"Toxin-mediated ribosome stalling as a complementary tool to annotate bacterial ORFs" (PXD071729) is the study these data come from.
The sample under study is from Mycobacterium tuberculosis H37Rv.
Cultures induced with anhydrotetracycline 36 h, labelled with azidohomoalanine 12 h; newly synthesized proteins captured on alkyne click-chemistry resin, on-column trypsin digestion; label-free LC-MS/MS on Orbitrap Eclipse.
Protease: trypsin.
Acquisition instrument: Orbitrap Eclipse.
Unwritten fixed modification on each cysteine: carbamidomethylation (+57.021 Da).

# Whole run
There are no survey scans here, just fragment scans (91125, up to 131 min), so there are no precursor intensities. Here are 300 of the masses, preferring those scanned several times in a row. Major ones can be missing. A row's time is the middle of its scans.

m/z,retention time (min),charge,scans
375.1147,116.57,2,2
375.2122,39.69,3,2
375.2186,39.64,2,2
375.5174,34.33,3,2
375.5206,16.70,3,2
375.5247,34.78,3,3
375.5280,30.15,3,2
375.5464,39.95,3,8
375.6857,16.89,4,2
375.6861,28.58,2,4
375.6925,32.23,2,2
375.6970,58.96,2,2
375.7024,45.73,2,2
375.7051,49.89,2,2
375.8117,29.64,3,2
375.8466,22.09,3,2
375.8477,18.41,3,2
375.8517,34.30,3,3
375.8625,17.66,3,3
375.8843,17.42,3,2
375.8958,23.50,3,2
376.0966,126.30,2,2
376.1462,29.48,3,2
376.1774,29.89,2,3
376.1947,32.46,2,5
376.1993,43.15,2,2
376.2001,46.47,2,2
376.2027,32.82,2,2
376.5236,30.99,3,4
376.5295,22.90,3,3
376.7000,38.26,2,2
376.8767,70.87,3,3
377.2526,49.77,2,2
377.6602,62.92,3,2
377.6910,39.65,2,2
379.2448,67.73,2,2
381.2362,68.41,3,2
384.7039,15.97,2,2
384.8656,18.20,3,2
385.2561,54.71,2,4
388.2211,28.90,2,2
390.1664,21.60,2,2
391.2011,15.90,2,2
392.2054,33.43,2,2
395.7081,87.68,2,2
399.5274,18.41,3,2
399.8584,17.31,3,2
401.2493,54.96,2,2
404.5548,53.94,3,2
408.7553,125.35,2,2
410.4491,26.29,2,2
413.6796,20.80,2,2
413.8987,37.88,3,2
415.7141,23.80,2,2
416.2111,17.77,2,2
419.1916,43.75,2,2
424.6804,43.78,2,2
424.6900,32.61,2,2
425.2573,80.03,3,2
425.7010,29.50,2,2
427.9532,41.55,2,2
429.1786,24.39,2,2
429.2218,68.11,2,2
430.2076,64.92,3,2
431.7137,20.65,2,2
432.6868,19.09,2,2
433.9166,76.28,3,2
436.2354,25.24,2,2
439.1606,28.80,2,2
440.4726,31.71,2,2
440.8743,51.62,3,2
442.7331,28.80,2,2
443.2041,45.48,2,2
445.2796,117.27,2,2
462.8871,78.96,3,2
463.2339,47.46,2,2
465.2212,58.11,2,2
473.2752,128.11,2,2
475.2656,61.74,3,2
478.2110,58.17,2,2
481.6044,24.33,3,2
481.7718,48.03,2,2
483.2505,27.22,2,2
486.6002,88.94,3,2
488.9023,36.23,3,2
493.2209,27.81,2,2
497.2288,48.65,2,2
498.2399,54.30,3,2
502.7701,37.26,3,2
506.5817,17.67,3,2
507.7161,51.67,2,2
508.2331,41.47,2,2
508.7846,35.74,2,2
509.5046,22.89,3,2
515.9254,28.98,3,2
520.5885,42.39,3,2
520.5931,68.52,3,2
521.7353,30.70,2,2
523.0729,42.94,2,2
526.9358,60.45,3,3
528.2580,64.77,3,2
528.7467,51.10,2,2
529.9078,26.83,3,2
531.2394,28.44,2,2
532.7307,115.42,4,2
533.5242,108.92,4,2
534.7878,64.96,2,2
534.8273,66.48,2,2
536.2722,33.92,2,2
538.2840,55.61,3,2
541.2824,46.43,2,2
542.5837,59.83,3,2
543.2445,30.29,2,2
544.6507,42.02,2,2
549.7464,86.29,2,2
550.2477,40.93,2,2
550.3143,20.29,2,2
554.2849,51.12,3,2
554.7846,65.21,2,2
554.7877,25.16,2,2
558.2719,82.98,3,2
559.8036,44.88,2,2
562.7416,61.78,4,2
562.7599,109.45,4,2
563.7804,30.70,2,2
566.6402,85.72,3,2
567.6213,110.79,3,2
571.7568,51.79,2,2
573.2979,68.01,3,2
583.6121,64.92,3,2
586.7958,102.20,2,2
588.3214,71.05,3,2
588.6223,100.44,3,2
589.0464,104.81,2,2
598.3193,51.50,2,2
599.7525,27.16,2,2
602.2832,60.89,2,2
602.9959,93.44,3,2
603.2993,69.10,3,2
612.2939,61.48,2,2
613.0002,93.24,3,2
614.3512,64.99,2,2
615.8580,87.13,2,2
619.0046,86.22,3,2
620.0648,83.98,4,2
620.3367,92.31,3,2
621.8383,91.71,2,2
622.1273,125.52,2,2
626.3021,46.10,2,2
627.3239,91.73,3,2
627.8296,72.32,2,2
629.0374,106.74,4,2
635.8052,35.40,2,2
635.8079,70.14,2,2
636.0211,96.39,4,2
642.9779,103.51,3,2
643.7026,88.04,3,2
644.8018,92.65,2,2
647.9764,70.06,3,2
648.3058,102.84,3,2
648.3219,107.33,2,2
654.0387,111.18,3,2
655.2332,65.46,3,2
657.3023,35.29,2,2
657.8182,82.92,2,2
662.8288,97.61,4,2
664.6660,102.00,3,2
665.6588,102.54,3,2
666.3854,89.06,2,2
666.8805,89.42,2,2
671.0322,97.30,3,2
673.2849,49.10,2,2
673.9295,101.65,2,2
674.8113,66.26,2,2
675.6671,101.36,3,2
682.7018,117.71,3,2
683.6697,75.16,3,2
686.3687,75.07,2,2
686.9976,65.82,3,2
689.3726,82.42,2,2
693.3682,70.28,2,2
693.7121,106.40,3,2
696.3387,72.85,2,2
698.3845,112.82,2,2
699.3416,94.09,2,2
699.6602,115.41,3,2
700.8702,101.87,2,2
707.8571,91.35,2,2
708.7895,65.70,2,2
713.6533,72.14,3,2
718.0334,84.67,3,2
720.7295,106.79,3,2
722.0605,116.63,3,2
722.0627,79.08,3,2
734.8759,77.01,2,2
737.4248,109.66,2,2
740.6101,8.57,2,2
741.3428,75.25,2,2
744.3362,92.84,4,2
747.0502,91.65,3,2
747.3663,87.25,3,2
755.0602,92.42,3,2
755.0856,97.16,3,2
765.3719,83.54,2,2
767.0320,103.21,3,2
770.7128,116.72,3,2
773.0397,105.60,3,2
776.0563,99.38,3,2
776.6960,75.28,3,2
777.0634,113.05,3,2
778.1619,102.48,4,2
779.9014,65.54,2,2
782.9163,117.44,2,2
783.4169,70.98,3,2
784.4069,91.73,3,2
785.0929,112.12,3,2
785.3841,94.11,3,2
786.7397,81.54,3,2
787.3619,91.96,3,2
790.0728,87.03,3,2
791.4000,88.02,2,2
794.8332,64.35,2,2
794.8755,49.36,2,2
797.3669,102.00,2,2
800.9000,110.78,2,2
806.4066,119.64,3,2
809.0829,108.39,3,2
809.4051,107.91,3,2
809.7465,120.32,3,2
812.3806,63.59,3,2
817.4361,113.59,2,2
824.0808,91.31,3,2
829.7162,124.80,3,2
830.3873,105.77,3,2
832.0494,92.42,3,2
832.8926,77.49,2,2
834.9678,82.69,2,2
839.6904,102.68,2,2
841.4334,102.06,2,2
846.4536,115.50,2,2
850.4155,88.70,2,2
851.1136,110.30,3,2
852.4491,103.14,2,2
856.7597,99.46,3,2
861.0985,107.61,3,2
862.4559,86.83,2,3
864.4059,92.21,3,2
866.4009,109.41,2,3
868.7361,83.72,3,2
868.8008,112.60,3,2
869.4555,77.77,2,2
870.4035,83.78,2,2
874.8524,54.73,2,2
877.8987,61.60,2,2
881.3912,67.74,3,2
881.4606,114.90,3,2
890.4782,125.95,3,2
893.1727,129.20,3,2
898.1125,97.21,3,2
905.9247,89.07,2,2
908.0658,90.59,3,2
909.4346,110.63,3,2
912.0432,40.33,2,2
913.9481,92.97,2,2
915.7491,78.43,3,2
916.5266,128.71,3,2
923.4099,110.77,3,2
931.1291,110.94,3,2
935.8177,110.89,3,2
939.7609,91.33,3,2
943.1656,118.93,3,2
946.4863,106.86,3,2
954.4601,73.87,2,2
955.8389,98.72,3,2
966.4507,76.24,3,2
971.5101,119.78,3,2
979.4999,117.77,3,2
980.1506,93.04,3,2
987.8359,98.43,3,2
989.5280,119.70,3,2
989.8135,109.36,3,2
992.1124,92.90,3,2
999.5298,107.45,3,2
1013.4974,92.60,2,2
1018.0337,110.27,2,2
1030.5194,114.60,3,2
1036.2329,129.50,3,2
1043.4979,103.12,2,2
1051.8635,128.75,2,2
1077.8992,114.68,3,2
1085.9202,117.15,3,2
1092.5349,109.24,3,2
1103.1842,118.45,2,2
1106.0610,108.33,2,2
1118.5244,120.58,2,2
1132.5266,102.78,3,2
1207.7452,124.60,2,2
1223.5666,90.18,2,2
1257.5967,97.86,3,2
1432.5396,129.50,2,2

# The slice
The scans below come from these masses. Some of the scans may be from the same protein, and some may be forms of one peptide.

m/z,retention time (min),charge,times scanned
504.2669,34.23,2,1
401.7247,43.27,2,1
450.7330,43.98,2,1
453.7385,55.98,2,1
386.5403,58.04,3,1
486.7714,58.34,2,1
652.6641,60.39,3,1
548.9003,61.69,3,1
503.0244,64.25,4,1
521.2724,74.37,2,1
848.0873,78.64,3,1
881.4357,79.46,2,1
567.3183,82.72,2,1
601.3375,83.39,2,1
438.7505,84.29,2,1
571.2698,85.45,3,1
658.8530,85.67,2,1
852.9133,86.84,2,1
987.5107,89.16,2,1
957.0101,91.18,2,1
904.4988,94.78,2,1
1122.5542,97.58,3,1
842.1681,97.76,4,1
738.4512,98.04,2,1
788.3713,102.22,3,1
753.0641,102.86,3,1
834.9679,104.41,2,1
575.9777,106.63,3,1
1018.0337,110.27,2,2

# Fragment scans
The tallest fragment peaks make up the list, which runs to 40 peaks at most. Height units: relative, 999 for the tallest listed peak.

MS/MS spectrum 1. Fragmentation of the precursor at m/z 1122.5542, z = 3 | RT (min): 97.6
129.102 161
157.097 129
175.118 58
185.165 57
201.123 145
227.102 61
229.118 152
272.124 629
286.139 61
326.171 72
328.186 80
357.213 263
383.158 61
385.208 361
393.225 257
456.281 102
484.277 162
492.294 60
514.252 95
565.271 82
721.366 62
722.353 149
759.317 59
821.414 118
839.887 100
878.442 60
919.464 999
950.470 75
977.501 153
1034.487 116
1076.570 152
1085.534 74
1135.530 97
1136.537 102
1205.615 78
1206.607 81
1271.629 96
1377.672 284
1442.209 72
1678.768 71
Possible sequences: {"GVDLVEPDGTTIHVGVVPETSQTDPTGVGDAFR": "90%"}
Source protein: Adenosine kinase (adoK, P9WID5)
What each peak is: 175.118: y1 +R | 393.225: y3 +AF | 565.271: y5 +GD | 721.366: y7 +GV | 919.464: y9 +PT | 1034.487: y10 +D | 1135.530: y11 +T | 157.097: b2 +GV | 272.124: b3 +D | 385.208: b4 +L | 484.277: b5 +V | 129.102: a2 | 357.213: a4 | 456.281: a5 | 201.123: internal DL-CO | 227.102: internal EP | 229.118: internal DL | 326.171: internal VEP | 328.186: internal VDL | 1136.537: y11 13C

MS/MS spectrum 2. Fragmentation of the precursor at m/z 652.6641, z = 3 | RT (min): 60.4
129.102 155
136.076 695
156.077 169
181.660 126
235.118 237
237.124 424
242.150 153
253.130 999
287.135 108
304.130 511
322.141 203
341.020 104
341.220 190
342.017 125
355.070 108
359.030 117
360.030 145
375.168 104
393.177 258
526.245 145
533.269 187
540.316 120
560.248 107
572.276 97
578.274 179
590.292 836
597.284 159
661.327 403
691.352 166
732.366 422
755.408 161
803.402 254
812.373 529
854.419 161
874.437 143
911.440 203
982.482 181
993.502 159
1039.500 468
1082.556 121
Possible sequences: {"AGLVQAGASPTEAAAAGTEAGR": "90%"}
Source protein: Conserved protein (CPSA-related protein) (Rv3267, P96872)
What each peak is: 533.269: y5 | 590.292: y6 +G | 661.327: y7 +A | 732.366: y8 +A | 803.402: y9 +A | 874.437: y10 +A | 242.150: b3 +AGL | 341.220: b4 +V | 540.316: b6 +QA | 755.408: b9 +GAS | 1082.556: b12 +PTE | 572.276: y6-H2O | 287.135: y6-NH3^2
Likely co-fragmented peptide: TYGGAYIAMNSR (2+, m/z 652.31): 322.141: b3 | 578.274: y5 | 854.419: y7 | 982.482: y9 | 1039.500: y10

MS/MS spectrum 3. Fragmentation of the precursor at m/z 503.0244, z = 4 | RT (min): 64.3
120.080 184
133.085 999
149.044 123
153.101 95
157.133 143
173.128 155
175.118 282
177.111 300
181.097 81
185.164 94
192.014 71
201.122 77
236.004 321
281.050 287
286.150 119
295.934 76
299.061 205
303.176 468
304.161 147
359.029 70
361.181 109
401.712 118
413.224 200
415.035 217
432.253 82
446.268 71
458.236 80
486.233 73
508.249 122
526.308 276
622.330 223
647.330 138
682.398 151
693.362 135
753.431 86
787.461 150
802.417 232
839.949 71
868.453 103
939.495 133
Possible sequences: {"VTEAAPHHLIADAGVLTHR with an M+1 precursor": "99%"}
Source protein: tRNA-2-methylthio-N(6)-dimethylallyladenosine synthase (miaB, P9WK05)
What each peak is: 175.118: y1 +R | 413.224: y3 +TH | 526.308: y4 +L | 682.398: y6 +GV | 753.431: y7 +A | 868.453: y8 +D | 939.495: y9 +A | 839.949: y16^2 | 201.122: b2 +VT | 173.128: a2

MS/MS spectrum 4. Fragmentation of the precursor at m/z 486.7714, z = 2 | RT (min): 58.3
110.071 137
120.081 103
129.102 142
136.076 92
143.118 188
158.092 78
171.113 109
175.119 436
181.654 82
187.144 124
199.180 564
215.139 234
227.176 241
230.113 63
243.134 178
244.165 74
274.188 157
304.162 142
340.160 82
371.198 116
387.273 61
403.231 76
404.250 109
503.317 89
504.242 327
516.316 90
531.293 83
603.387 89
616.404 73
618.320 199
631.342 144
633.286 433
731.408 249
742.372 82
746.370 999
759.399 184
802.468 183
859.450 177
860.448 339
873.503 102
Possible sequences: {"LLLEAEER": "99%"}
Source protein: Uncharacterized oxidoreductase Rv2900c (Rv2900c, P9WJP9)
What each peak is: 175.119: y1 +R | 304.162: y2 +E | 504.242: y4 +AE | 633.286: y5 +E | 746.370: y6 +L | 859.450: y7 +L | 227.176: b2 +LL | 158.092: y1-NH3 | 199.180: a2 | 215.139: internal LE-CO | 243.134: internal LE
Likely co-fragmented peptide: VADAIVSAVK (2+, m/z 486.79): 171.113: b2 | 404.250: y4 | 503.317: y5 | 616.404: y6 | 802.468: y8 | 873.503: y9

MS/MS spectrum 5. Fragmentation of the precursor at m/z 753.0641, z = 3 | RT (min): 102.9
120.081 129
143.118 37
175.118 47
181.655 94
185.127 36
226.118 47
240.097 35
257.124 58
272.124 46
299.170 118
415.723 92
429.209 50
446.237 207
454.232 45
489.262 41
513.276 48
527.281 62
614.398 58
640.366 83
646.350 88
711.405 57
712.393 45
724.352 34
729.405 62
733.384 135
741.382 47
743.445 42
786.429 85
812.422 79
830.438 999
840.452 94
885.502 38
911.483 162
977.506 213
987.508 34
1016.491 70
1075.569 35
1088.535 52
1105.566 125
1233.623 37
Possible sequences: {"VAQVEIAEALQQFPSSLPSSR": "99%"}
Source protein: tRNA-2-methylthio-N(6)-dimethylallyladenosine synthase (miaB, P9WK05)
What each peak is: 175.118: y1 +R | 446.237: y4 +PSS | 646.350: y6 +SL | 733.384: y7 +S | 830.438: y8 +P | 415.723: y8^2 | 977.506: y9 +F | 489.262: y9^2 | 1105.566: y10 +Q | 1233.623: y11 +Q | 299.170: b3 +VAQ | 527.281: b5 +VE | 640.366: b6 +I | 711.405: b7 +A | 840.452: b8 +E | 911.483: b9 +A | 429.209: y4-NH3 | 812.422: y8-H2O | 1088.535: y10-NH3 | 143.118: a2 | 185.127: internal IA | 257.124: internal QQ | 272.124: internal AEA | 120.081: imm(F)

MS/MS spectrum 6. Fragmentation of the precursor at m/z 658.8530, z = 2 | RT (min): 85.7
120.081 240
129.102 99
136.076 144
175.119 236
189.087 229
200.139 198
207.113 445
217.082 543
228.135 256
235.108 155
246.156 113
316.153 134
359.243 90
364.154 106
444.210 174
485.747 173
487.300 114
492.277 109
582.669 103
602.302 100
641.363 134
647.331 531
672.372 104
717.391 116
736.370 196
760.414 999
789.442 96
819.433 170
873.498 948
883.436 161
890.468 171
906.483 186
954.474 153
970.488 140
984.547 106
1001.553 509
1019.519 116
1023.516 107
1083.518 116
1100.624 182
Possible sequences: {"SEVQIICQLAR": "99%"}
Source protein: Uncharacterized oxidoreductase Rv2900c (Rv2900c, P9WJP9)
What each peak is: 175.119: y1 +R | 246.156: y2 +A | 359.243: y3 +L | 487.300: y4 +Q | 647.331: y5 +C | 760.414: y6 +I | 873.498: y7 +I | 1001.553: y8 +Q | 1100.624: y9 +V | 217.082: b2 +SE | 316.153: b3 +V | 444.210: b4 +Q | 189.087: a2 | 200.139: internal VQ-CO | 228.135: internal VQ

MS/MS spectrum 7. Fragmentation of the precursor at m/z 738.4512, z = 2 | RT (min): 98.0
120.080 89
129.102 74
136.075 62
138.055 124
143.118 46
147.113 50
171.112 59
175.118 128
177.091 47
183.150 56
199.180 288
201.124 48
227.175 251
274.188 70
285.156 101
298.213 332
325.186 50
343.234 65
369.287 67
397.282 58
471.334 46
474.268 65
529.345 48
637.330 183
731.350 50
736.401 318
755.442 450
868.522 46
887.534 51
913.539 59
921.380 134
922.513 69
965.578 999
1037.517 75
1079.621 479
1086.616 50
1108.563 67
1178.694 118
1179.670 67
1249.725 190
Possible sequences: {"IIAVNPLPEAGLIR": "99%"}
Source protein: Uncharacterized oxidoreductase Rv2900c (Rv2900c, P9WJP9)
What each peak is: 175.118: y1 +R | 529.345: y5 | 755.442: y7 +PE | 868.522: y8 +L | 965.578: y9 +P | 1079.621: y10 +N | 1178.694: y11 +V | 1249.725: y12 +A | 227.175: b2 +II | 298.213: b3 +A | 397.282: b4 +V | 199.180: a2 | 369.287: a4 | 143.118: internal AV-CO | 171.112: internal AV | 285.156: internal AVN | 325.186: internal NPL

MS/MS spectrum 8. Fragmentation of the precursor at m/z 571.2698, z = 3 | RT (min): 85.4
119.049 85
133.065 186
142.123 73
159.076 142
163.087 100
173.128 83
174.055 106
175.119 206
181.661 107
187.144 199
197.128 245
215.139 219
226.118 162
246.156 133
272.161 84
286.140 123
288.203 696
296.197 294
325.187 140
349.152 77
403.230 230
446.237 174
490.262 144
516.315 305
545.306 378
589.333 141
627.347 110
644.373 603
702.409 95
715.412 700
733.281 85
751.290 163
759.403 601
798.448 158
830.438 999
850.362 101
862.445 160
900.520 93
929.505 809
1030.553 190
Possible sequences: {"TGW[Trp->Kynurenin]SEADVM[Oxidation]AQIDLR": "90%"}
Source protein: Adenosine kinase (adoK, P9WID5)
What each peak is: 175.119: y1 +R | 288.203: y2 +L | 403.230: y3 +D | 516.315: y4 +I | 644.373: y5 +Q | 715.412: y6 +A | 862.445: y7 +M[Oxidation] | 159.076: b2 +TG | 349.152: b3 +W[Trp->Kynurenin] | 751.290: b7 | 850.362: b8 +V | 627.347: y5-NH3 | 798.448: y7-CH4SO | 733.281: b7-H2O | 286.140: internal ADV

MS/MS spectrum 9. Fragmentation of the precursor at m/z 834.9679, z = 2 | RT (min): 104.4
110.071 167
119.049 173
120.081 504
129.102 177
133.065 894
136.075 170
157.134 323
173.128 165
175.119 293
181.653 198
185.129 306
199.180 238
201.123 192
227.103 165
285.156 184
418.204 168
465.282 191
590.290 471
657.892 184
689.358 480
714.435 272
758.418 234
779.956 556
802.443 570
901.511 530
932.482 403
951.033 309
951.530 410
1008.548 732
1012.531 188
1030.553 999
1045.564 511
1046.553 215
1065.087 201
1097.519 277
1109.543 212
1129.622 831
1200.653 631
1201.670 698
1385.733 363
Possible sequences: {"ALVGQAVEVLVATGEGR": "99%"}
Source protein: tRNA-2-methylthio-N(6)-dimethylallyladenosine synthase (miaB, P9WK05)
What each peak is: 175.119: y1 +R | 418.204: y4 +GEG | 590.290: y6 +AT | 689.358: y7 +V | 802.443: y8 +L | 901.511: y9 +V | 1030.553: y10 +E | 1129.622: y11 +V | 1200.653: y12 +A | 1385.733: y14 +GQ | 185.129: b2 +AL | 157.134: a2 | 285.156: internal VGQ

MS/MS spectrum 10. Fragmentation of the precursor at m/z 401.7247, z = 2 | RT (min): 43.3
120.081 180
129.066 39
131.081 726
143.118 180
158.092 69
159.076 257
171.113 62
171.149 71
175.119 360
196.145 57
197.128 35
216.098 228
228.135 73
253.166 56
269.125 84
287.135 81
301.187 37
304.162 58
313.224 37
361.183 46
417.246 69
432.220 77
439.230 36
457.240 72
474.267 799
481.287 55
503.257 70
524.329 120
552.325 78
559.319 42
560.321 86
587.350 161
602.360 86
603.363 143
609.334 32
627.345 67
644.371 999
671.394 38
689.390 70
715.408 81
Possible sequences: {"SAGLGLER": "99%"}
Source protein: Adenosine kinase (adoK, P9WID5)
What each peak is: 175.119: y1 +R | 304.162: y2 +E | 417.246: y3 +L | 474.267: y4 +G | 587.350: y5 +L | 644.371: y6 +G | 715.408: y7 +A | 159.076: b2 +SA | 216.098: b3 +G | 158.092: y1-NH3 | 287.135: y2-NH3 | 457.240: y4-NH3 | 627.345: y6-NH3 | 131.081: a2 | 129.066: internal AG | 143.118: internal GL-CO | 171.113: internal GL | 228.135: internal GLG
Likely co-fragmented peptide: LRPNAFAAGER (3+, m/z 401.22): 361.183: y3 | 432.220: y4 | 481.287: b4 | 503.257: y5 | 552.325: b5

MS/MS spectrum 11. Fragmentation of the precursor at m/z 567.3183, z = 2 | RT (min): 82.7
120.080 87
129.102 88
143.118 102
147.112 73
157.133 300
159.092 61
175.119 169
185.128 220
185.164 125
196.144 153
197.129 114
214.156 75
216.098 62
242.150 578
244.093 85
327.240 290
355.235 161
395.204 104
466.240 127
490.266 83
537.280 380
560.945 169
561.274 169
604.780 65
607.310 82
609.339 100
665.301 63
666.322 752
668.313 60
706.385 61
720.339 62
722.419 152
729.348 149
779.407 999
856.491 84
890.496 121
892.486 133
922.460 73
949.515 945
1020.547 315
Possible sequences: {"LAGLLEAAGYR": "99%"}
Source protein: tRNA-2-methylthio-N(6)-dimethylallyladenosine synthase (miaB, P9WK05)
What each peak is: 175.119: y1 +R | 395.204: y3 +GY | 466.240: y4 +A | 537.280: y5 +A | 666.322: y6 +E | 779.407: y7 +L | 892.486: y8 +L | 949.515: y9 +G | 1020.547: y10 +A | 185.128: b2 +LA | 242.150: b3 +G | 355.235: b4 +L | 157.133: a2 | 214.156: a3 | 327.240: a4

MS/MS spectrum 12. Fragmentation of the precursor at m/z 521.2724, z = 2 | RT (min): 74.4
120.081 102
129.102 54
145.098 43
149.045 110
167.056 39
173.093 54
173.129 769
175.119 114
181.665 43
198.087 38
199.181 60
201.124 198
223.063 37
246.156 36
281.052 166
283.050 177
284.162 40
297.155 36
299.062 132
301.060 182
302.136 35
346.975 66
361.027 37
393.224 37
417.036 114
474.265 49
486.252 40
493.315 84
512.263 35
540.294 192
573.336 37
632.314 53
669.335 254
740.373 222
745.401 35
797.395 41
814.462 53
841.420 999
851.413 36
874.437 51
Possible sequences: {"TVTAEFFAR": "99%"}
Source protein: Uncharacterized oxidoreductase Rv2900c (Rv2900c, P9WJP9)
What each peak is: 175.119: y1 +R | 246.156: y2 +A | 393.224: y3 +F | 540.294: y4 +F | 669.335: y5 +E | 740.373: y6 +A | 841.420: y7 +T | 201.124: b2 +TV | 284.162: b3-H2O | 173.129: a2 | 512.263: prec-H2O^2 | 145.098: internal TA-CO | 173.093: internal TA | 302.136: internal TAE | 120.081: imm(F)

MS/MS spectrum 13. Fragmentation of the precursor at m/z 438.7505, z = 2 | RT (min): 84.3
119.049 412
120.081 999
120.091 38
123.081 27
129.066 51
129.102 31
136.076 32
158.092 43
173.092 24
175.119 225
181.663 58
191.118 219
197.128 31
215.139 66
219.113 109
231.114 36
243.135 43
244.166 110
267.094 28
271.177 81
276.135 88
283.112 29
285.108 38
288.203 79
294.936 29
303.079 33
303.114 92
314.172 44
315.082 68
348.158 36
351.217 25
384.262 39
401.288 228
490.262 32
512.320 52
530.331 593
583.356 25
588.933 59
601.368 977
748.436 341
Possible sequences: {"GAFAELLR": "99%"}
Source protein: tRNA-2-methylthio-N(6)-dimethylallyladenosine synthase (miaB, P9WK05)
What each peak is: 175.119: y1 +R | 288.203: y2 +L | 401.288: y3 +L | 530.331: y4 +E | 601.368: y5 +A | 748.436: y6 +F | 129.066: b2 +GA | 276.135: b3 +F | 158.092: y1-NH3 | 271.177: y2-NH3 | 384.262: y3-NH3 | 512.320: y4-H2O | 583.356: y5-H2O | 191.118: internal AF-CO | 215.139: internal EL-CO | 219.113: internal AF | 243.135: internal EL | 314.172: internal AEL | 348.158: internal FAE | 120.081: imm(F)

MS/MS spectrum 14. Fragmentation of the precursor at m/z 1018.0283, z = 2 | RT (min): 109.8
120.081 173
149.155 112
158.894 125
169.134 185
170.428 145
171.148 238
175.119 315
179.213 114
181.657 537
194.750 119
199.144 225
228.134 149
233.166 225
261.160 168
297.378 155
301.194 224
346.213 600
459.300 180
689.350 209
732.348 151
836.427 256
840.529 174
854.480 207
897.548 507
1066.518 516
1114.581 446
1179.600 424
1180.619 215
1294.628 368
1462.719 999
Possible sequences: {"VVFINPADIETFGLTAGDR": "99%"}
Source protein: Uncharacterized oxidoreductase Rv2900c (Rv2900c, P9WJP9)
What each peak is: 175.119: y1 +R | 836.427: y8 | 1066.518: y10 +ET | 1179.600: y11 +I | 1294.628: y12 +D | 1462.719: y14 +PA | 199.144: b2 +VV | 346.213: b3 +F | 459.300: b4 +I | 171.148: a2 | 228.134: internal IN | 233.166: internal FI-CO | 261.160: internal FI | 120.081: imm(F)

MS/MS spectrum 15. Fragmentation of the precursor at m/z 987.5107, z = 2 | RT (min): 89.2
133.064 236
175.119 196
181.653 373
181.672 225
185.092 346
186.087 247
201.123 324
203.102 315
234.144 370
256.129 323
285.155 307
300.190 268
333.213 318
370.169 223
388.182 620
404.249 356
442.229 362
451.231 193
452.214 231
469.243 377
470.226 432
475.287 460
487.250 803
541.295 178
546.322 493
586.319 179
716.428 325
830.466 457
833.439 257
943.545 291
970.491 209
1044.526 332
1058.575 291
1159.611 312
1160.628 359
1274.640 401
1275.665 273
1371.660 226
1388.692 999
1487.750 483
Possible sequences: {"TTANVVNDTDINGLAAAVSK": "99%"}
Source protein: Conserved protein (CPSA-related protein) (Rv3267, P96872)
What each peak is: 234.144: y2 +SK | 333.213: y3 +V | 404.249: y4 +A | 475.287: y5 +A | 546.322: y6 +A | 716.428: y8 +GL | 830.466: y9 +N | 943.545: y10 +I | 1058.575: y11 +D | 1159.611: y12 +T | 1274.640: y13 +D | 1388.692: y14 +N | 1487.750: y15 +V | 203.102: b2 +TT | 388.182: b4 +AN | 487.250: b5 +V | 586.319: b6 +V | 1371.660: y14-NH3 | 185.092: b2-H2O | 256.129: b3-H2O | 370.169: b4-H2O | 469.243: b5-H2O | 470.226: b5-NH3 | 186.087: internal AN | 285.155: internal ANV

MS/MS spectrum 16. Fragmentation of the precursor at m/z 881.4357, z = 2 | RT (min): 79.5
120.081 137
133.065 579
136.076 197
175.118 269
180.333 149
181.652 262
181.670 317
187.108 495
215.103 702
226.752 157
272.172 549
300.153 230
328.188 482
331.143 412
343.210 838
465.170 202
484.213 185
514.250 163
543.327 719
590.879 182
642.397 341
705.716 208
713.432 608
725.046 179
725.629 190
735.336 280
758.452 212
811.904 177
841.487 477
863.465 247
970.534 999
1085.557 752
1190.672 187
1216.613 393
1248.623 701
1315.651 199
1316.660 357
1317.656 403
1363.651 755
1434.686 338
Possible sequences: {"DVLADYDEQAVTVAPR": "99%"}
Source protein: Uncharacterized oxidoreductase Rv2900c (Rv2900c, P9WJP9)
What each peak is: 175.118: y1 +R | 272.172: y2 +P | 343.210: y3 +A | 543.327: y5 +TV | 642.397: y6 +V | 713.432: y7 +A | 841.487: y8 +Q | 970.534: y9 +E | 1085.557: y10 +D | 1248.623: y11 +Y | 1363.651: y12 +D | 1434.686: y13 +A | 215.103: b2 +DV | 328.188: b3 +L | 514.250: b5 +AD | 187.108: a2 | 300.153: internal LAD | 136.076: imm(Y)

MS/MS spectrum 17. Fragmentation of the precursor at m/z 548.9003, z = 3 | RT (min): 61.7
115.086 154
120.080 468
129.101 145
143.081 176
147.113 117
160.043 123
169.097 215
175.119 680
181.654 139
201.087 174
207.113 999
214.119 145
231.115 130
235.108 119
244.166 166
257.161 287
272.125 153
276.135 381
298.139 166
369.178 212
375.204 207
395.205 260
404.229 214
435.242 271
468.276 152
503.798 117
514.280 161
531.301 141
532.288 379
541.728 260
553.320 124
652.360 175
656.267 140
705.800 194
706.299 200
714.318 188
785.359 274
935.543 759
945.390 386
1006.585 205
Possible sequences: {"SFVDNHCAGFDGYR": "99%"}
Source protein: Uncharacterized oxidoreductase Rv2900c (Rv2900c, P9WJP9)
What each peak is: 175.119: y1 +R | 395.205: y3 +GY | 714.318: y6 +GFD | 785.359: y7 +A | 945.390: y8 +C | 541.728: y9^2 +H | 656.267: y11^2 +DN | 705.800: y12^2 +V | 235.108: b2 +SF | 207.113: a2 | 276.135: internal AGF | 120.080: imm(F) | 706.299: y12^2 13C

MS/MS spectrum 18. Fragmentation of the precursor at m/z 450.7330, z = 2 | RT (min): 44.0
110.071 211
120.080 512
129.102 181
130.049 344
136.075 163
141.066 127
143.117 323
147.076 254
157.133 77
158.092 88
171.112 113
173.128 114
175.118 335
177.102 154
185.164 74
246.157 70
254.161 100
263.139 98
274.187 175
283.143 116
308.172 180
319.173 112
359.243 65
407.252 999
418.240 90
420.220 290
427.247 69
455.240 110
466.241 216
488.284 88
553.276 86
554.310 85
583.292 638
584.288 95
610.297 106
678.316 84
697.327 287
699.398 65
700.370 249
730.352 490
Possible sequences: {"AVFYTSGR": "99%"}
Source protein: Uncharacterized oxidoreductase Rv2900c (Rv2900c, P9WJP9)
What each peak is: 175.118: y1 +R | 319.173: y3 +SG | 420.220: y4 +T | 583.292: y5 +Y | 730.352: y6 +F | 171.112: b2 +AV | 158.092: y1-NH3 | 283.143: y5-H2O^2 | 143.117: a2 | 120.080: imm(F) | 136.075: imm(Y)

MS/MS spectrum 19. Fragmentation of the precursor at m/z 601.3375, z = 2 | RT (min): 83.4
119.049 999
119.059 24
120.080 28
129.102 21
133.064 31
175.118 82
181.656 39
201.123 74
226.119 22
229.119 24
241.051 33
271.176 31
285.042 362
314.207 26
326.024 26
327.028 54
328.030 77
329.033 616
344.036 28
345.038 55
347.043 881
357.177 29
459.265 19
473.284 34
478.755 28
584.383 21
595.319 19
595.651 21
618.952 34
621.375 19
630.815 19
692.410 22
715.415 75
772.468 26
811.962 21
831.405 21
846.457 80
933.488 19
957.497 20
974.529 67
Possible sequences: {"LNGPQALSFVR": "90%"}
Source protein: Conserved protein (CPSA-related protein) (Rv3267, P96872)
What each peak is: 175.118: y1 +R | 621.375: y5 | 692.410: y6 +A | 459.265: y8^2 +PQ | 974.529: y9 +G | 120.080: imm(F)

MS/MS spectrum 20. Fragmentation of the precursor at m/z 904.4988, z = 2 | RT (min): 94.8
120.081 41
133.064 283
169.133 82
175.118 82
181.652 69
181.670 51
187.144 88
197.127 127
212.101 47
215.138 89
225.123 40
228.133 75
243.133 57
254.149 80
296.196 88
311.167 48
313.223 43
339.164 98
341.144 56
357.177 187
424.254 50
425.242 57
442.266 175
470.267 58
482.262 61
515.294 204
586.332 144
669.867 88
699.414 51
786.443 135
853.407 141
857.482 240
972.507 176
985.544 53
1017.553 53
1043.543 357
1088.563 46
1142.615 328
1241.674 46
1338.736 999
Possible sequences: {"ELGGLPVVADASIAPGSVR": "99%"}
Source protein: Conserved protein (CPSA-related protein) (Rv3267, P96872)
What each peak is: 175.118: y1 +R | 515.294: y5 | 586.332: y6 +A | 699.414: y7 +I | 786.443: y8 +S | 857.482: y9 +A | 972.507: y10 +D | 1043.543: y11 +A | 1142.615: y12 +V | 1241.674: y13 +V | 1338.736: y14 +P | 669.867: y14^2 | 243.133: b2 +EL | 357.177: b4 +GG | 470.267: b5 +L | 225.123: b2-H2O | 339.164: b4-H2O | 215.138: a2 | 442.266: a5 | 169.133: internal PV-CO | 197.127: internal PV | 228.133: internal LGG | 296.196: internal PVV | 482.262: internal PVVAD

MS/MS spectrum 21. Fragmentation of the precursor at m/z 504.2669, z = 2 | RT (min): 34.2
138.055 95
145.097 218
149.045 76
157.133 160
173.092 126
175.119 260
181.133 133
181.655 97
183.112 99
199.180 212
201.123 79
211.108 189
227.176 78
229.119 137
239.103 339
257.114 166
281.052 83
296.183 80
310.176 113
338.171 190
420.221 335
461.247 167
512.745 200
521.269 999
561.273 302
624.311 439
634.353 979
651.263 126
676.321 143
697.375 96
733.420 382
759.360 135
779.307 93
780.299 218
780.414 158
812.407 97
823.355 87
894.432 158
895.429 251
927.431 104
Possible sequences: {"INGVYGQTR": "99%"}
Source protein: Conserved protein (CPSA-related protein) (Rv3267, P96872)
What each peak is: 175.119: y1 +R | 461.247: y4 +GQT | 624.311: y5 +Y | 211.108: b2-NH3

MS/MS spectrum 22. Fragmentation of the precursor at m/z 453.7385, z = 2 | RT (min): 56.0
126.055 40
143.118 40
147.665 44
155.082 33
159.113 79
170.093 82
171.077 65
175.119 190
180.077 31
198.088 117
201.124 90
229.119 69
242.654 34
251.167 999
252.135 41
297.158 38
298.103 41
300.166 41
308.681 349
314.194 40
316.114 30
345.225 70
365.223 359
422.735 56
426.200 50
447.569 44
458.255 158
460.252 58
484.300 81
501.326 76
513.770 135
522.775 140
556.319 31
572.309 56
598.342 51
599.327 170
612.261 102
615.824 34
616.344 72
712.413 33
Possible sequences: {"EFGITSPR": "90%"}
Source protein: Uncharacterized oxidoreductase Rv2900c (Rv2900c, P9WJP9)
What each peak is: 175.119: y1 +R | 460.252: y4 +TSP | 556.319: y5-NH3

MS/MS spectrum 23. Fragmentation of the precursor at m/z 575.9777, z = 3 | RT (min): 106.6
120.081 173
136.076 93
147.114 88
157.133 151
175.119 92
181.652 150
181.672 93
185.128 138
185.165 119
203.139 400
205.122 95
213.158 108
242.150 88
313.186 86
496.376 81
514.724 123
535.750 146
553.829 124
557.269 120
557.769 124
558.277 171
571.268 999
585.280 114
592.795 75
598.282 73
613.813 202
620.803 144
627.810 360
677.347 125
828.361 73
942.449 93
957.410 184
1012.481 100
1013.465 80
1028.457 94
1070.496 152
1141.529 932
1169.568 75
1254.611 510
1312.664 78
Possible sequences: {"LAGAYGEHAAAEIVAVLA": "90%"}
Source protein: Adenosine kinase (adoK, P9WID5)
What each peak is: 203.139: y2 +LA | 185.128: b2 +LA | 242.150: b3 +G | 313.186: b4 +A | 1012.481: b11 | 1141.529: b12 +E | 571.268: b12^2 | 1254.611: b13 +I | 627.810: b13^2 | 677.347: b14^2 +V | 157.133: a2 | 185.165: internal IV-CO | 213.158: internal IV | 136.076: imm(Y)

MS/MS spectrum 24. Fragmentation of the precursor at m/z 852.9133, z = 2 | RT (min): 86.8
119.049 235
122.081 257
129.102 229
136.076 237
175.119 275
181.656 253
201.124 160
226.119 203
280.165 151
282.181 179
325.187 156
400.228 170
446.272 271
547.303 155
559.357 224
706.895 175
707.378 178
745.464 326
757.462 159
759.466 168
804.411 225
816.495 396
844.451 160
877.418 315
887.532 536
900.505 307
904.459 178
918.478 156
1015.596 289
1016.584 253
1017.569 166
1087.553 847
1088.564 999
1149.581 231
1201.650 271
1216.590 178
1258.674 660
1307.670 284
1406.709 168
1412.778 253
Possible sequences: {"EPVYEPLSGADFPAGR": "90%"}
Source protein: Conserved protein (CPSA-related protein) (Rv3267, P96872)
What each peak is: 175.119: y1 +R | 400.228: y4 +PAG | 547.303: y5 +F | 877.418: y9 | 1087.553: y11 +PL | 1216.590: y12 +E | 136.076: imm(Y) | 1088.564: y11 13C

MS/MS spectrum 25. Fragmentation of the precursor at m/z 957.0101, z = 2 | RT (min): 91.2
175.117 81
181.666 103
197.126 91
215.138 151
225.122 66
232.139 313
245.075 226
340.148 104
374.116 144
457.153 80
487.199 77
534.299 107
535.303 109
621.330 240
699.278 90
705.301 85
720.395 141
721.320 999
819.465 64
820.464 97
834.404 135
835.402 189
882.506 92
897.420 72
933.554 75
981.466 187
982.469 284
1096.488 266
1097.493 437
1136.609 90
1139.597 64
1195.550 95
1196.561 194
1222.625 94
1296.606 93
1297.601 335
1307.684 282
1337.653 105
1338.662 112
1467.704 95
Possible sequences: {"LDTYLPAGAEPIVNVGQR": "60%"}
Source protein: Phosphatidylserine decarboxylase proenzyme (psd, P9WHQ5), if the peptide is right
What each peak is: 175.117: y1 +R | 882.506: y8 | 1139.597: y11 +GAE | 1307.684: y13 +PA

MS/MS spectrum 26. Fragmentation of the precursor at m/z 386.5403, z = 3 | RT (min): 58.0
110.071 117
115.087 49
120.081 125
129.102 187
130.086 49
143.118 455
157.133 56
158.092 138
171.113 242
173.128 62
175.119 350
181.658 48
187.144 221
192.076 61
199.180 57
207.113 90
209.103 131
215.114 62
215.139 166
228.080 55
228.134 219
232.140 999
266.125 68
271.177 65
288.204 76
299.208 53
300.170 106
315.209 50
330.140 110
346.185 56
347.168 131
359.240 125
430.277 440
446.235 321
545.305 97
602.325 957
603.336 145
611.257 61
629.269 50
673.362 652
Possible sequences: {"AHGFDTVAAIR": "99%"}
Source protein: Uncharacterized oxidoreductase Rv2900c (Rv2900c, P9WJP9)
What each peak is: 175.119: y1 +R | 288.204: y2 +I | 359.240: y3 +A | 430.277: y4 +A | 209.103: b2 +AH | 266.125: b3 +G | 629.269: b6 +FDT | 158.092: y1-NH3 | 271.177: y2-NH3 | 611.257: b6-H2O | 110.071: imm(H) | 120.081: imm(F)

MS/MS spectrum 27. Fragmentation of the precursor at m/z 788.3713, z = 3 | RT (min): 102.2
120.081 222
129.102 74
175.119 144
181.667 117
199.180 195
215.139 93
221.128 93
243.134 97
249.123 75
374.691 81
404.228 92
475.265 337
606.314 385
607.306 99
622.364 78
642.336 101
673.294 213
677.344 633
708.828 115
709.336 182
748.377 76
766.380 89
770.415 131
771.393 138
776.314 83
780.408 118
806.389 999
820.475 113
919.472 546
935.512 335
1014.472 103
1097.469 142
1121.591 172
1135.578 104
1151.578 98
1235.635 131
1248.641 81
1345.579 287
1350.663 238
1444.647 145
Possible sequences: {"FTSPHPAEFTDDVIEAMAQTR": "99%"}
Source protein: tRNA-2-methylthio-N(6)-dimethylallyladenosine synthase (miaB, P9WK05)
What each peak is: 175.119: y1 +R | 404.228: y3 +QT | 475.265: y4 +A | 677.344: y6 +AM | 806.389: y7 +E | 919.472: y8 +I | 249.123: b2 +FT | 1014.472: b9 | 1345.579: b12 +TDD | 673.294: b12^2 | 1444.647: b13 +V | 221.128: a2 | 215.139: internal IE-CO | 243.134: internal IE | 120.081: imm(F)

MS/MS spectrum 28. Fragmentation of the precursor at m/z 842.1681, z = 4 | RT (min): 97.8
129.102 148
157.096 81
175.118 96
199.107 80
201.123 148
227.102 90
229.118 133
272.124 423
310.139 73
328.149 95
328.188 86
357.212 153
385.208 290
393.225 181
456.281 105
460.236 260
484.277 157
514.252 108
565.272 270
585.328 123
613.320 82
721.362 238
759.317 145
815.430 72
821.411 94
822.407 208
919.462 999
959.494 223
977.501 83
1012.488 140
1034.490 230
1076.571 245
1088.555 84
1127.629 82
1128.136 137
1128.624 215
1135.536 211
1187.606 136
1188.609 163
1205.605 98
The same neutral mass as scan 1, at another charge and at about the same time. Recurring here: that scan's b5, y1, y3, y5, y7, y9, y10 and y11.
Possible sequences: {"GVDLVEPDGTTIHVGVVPETSQTDPTGVGDAFR": "90%"}
Source protein: Adenosine kinase (adoK, P9WID5)
What each peak is: 175.118: y1 +R | 393.225: y3 +AF | 565.272: y5 +GD | 721.362: y7 +GV | 822.407: y8 +T | 919.462: y9 +P | 460.236: y9^2 | 1034.490: y10 +D | 1135.536: y11 +T | 157.096: b2 +GV | 272.124: b3 +D | 385.208: b4 +L | 484.277: b5 +V | 613.320: b6 +E | 129.102: a2 | 357.212: a4 | 456.281: a5 | 585.328: a6 | 199.107: internal PT | 201.123: internal DL-CO | 227.102: internal EP | 229.118: internal DL | 310.139: internal PET-H2O | 328.149: internal PET | 328.188: internal VDL

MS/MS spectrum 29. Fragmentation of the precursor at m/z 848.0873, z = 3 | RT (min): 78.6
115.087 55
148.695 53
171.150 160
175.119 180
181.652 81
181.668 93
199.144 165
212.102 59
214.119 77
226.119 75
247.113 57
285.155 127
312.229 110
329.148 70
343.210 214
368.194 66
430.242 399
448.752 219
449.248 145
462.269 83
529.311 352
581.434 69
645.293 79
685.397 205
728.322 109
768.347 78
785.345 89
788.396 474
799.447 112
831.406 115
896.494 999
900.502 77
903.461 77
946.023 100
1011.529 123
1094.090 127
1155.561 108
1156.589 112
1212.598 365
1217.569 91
Possible sequences: {"VVLANDYSGPGSGLGGSDPNGVVSPAR": "99%"}
Source protein: Conserved protein (CPSA-related protein) (Rv3267, P96872)
What each peak is: 175.119: y1 +R | 343.210: y3 +PA | 430.242: y4 +S | 529.311: y5 +V | 685.397: y7 +GV | 799.447: y8 +N | 896.494: y9 +P | 448.752: y9^2 | 1011.529: y10 +D | 1155.561: y12 +GS | 1212.598: y13 +G | 199.144: b2 +VV | 312.229: b3 +L | 1217.569: b13 | 171.150: a2 | 212.102: internal PN | 285.155: internal GLGG | 368.194: internal PNGV

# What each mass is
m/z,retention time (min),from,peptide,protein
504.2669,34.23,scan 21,INGVYGQTR,Conserved protein (CPSA-related protein) (P96872)
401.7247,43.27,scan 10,SAGLGLER,adoK
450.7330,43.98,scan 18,AVFYTSGR,Rv2900c
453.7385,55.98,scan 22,EFGITSPR,Rv2900c
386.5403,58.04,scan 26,AHGFDTVAAIR,Rv2900c
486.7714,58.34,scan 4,LLLEAEER,Rv2900c
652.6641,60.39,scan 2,AGLVQAGASPTEAAAAGTEAGR,Conserved protein (CPSA-related protein) (P96872)
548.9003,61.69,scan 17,SFVDNHCAGFDGYR,Rv2900c
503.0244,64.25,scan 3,VTEAAPHHLIADAGVLTHR with an M+1 precursor,miaB
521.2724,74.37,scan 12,TVTAEFFAR,Rv2900c
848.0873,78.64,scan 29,VVLANDYSGPGSGLGGSDPNGVVSPAR,Conserved protein (CPSA-related protein) (P96872)
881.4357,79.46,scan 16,DVLADYDEQAVTVAPR,Rv2900c
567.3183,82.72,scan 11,LAGLLEAAGYR,miaB
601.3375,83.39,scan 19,LNGPQALSFVR,Conserved protein (CPSA-related protein) (P96872)
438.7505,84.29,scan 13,GAFAELLR,miaB
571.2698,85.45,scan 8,TGW[Trp->Kynurenin]SEADVM[Oxidation]AQIDLR,adoK
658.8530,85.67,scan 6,SEVQIICQLAR,Rv2900c
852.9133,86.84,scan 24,EPVYEPLSGADFPAGR,Conserved protein (CPSA-related protein) (P96872)
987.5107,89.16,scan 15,TTANVVNDTDINGLAAAVSK,Conserved protein (CPSA-related protein) (P96872)
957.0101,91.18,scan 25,LDTYLPAGAEPIVNVGQR (uncertain),"psd, if the peptide is right"
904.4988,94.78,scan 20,ELGGLPVVADASIAPGSVR,Conserved protein (CPSA-related protein) (P96872)
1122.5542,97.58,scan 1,GVDLVEPDGTTIHVGVVPETSQTDPTGVGDAFR,adoK
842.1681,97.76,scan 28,GVDLVEPDGTTIHVGVVPETSQTDPTGVGDAFR,adoK
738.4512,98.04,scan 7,IIAVNPLPEAGLIR,Rv2900c
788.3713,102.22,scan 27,FTSPHPAEFTDDVIEAMAQTR,miaB
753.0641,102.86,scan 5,VAQVEIAEALQQFPSSLPSSR,miaB
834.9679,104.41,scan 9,ALVGQAVEVLVATGEGR,miaB
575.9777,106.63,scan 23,LAGAYGEHAAAEIVAVLA,adoK
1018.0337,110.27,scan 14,VVFINPADIETFGLTAGDR,Rv2900c

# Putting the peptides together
- Scans 1, 8, 10, 23 and 28: 4 peptides of Adenosine kinase (adoK, P9WID5). These scans cover residues 206-220, 228-260, 268-275 and 307-324 of its 324 residues.
- Scans 2, 15, 19, 20, 21, 24 and 29: 7 peptides of Conserved protein (CPSA-related protein) (Rv3267, P96872). These scans cover residues 132-140, 145-166, 208-223, 226-236, 364-383 and 424-469 of its 498 residues.
- Scans 3, 5, 9, 11, 13 and 27: 6 peptides of tRNA-2-methylthio-N(6)-dimethylallyladenosine synthase (miaB, P9WK05). These scans cover residues 77-87, 177-197, 274-281, 294-314, 437-453 and 490-508 of its 545 residues.
- Scans 4, 6, 7, 12, 14, 16, 17, 18, 22 and 26: 10 peptides of Uncharacterized oxidoreductase Rv2900c (Rv2900c, P9WJP9). These scans cover residues 16-31, 105-113, 171-178, 264-277, 316-323, 332-345, 450-468, 569-579 and 691-709 of its 779 residues.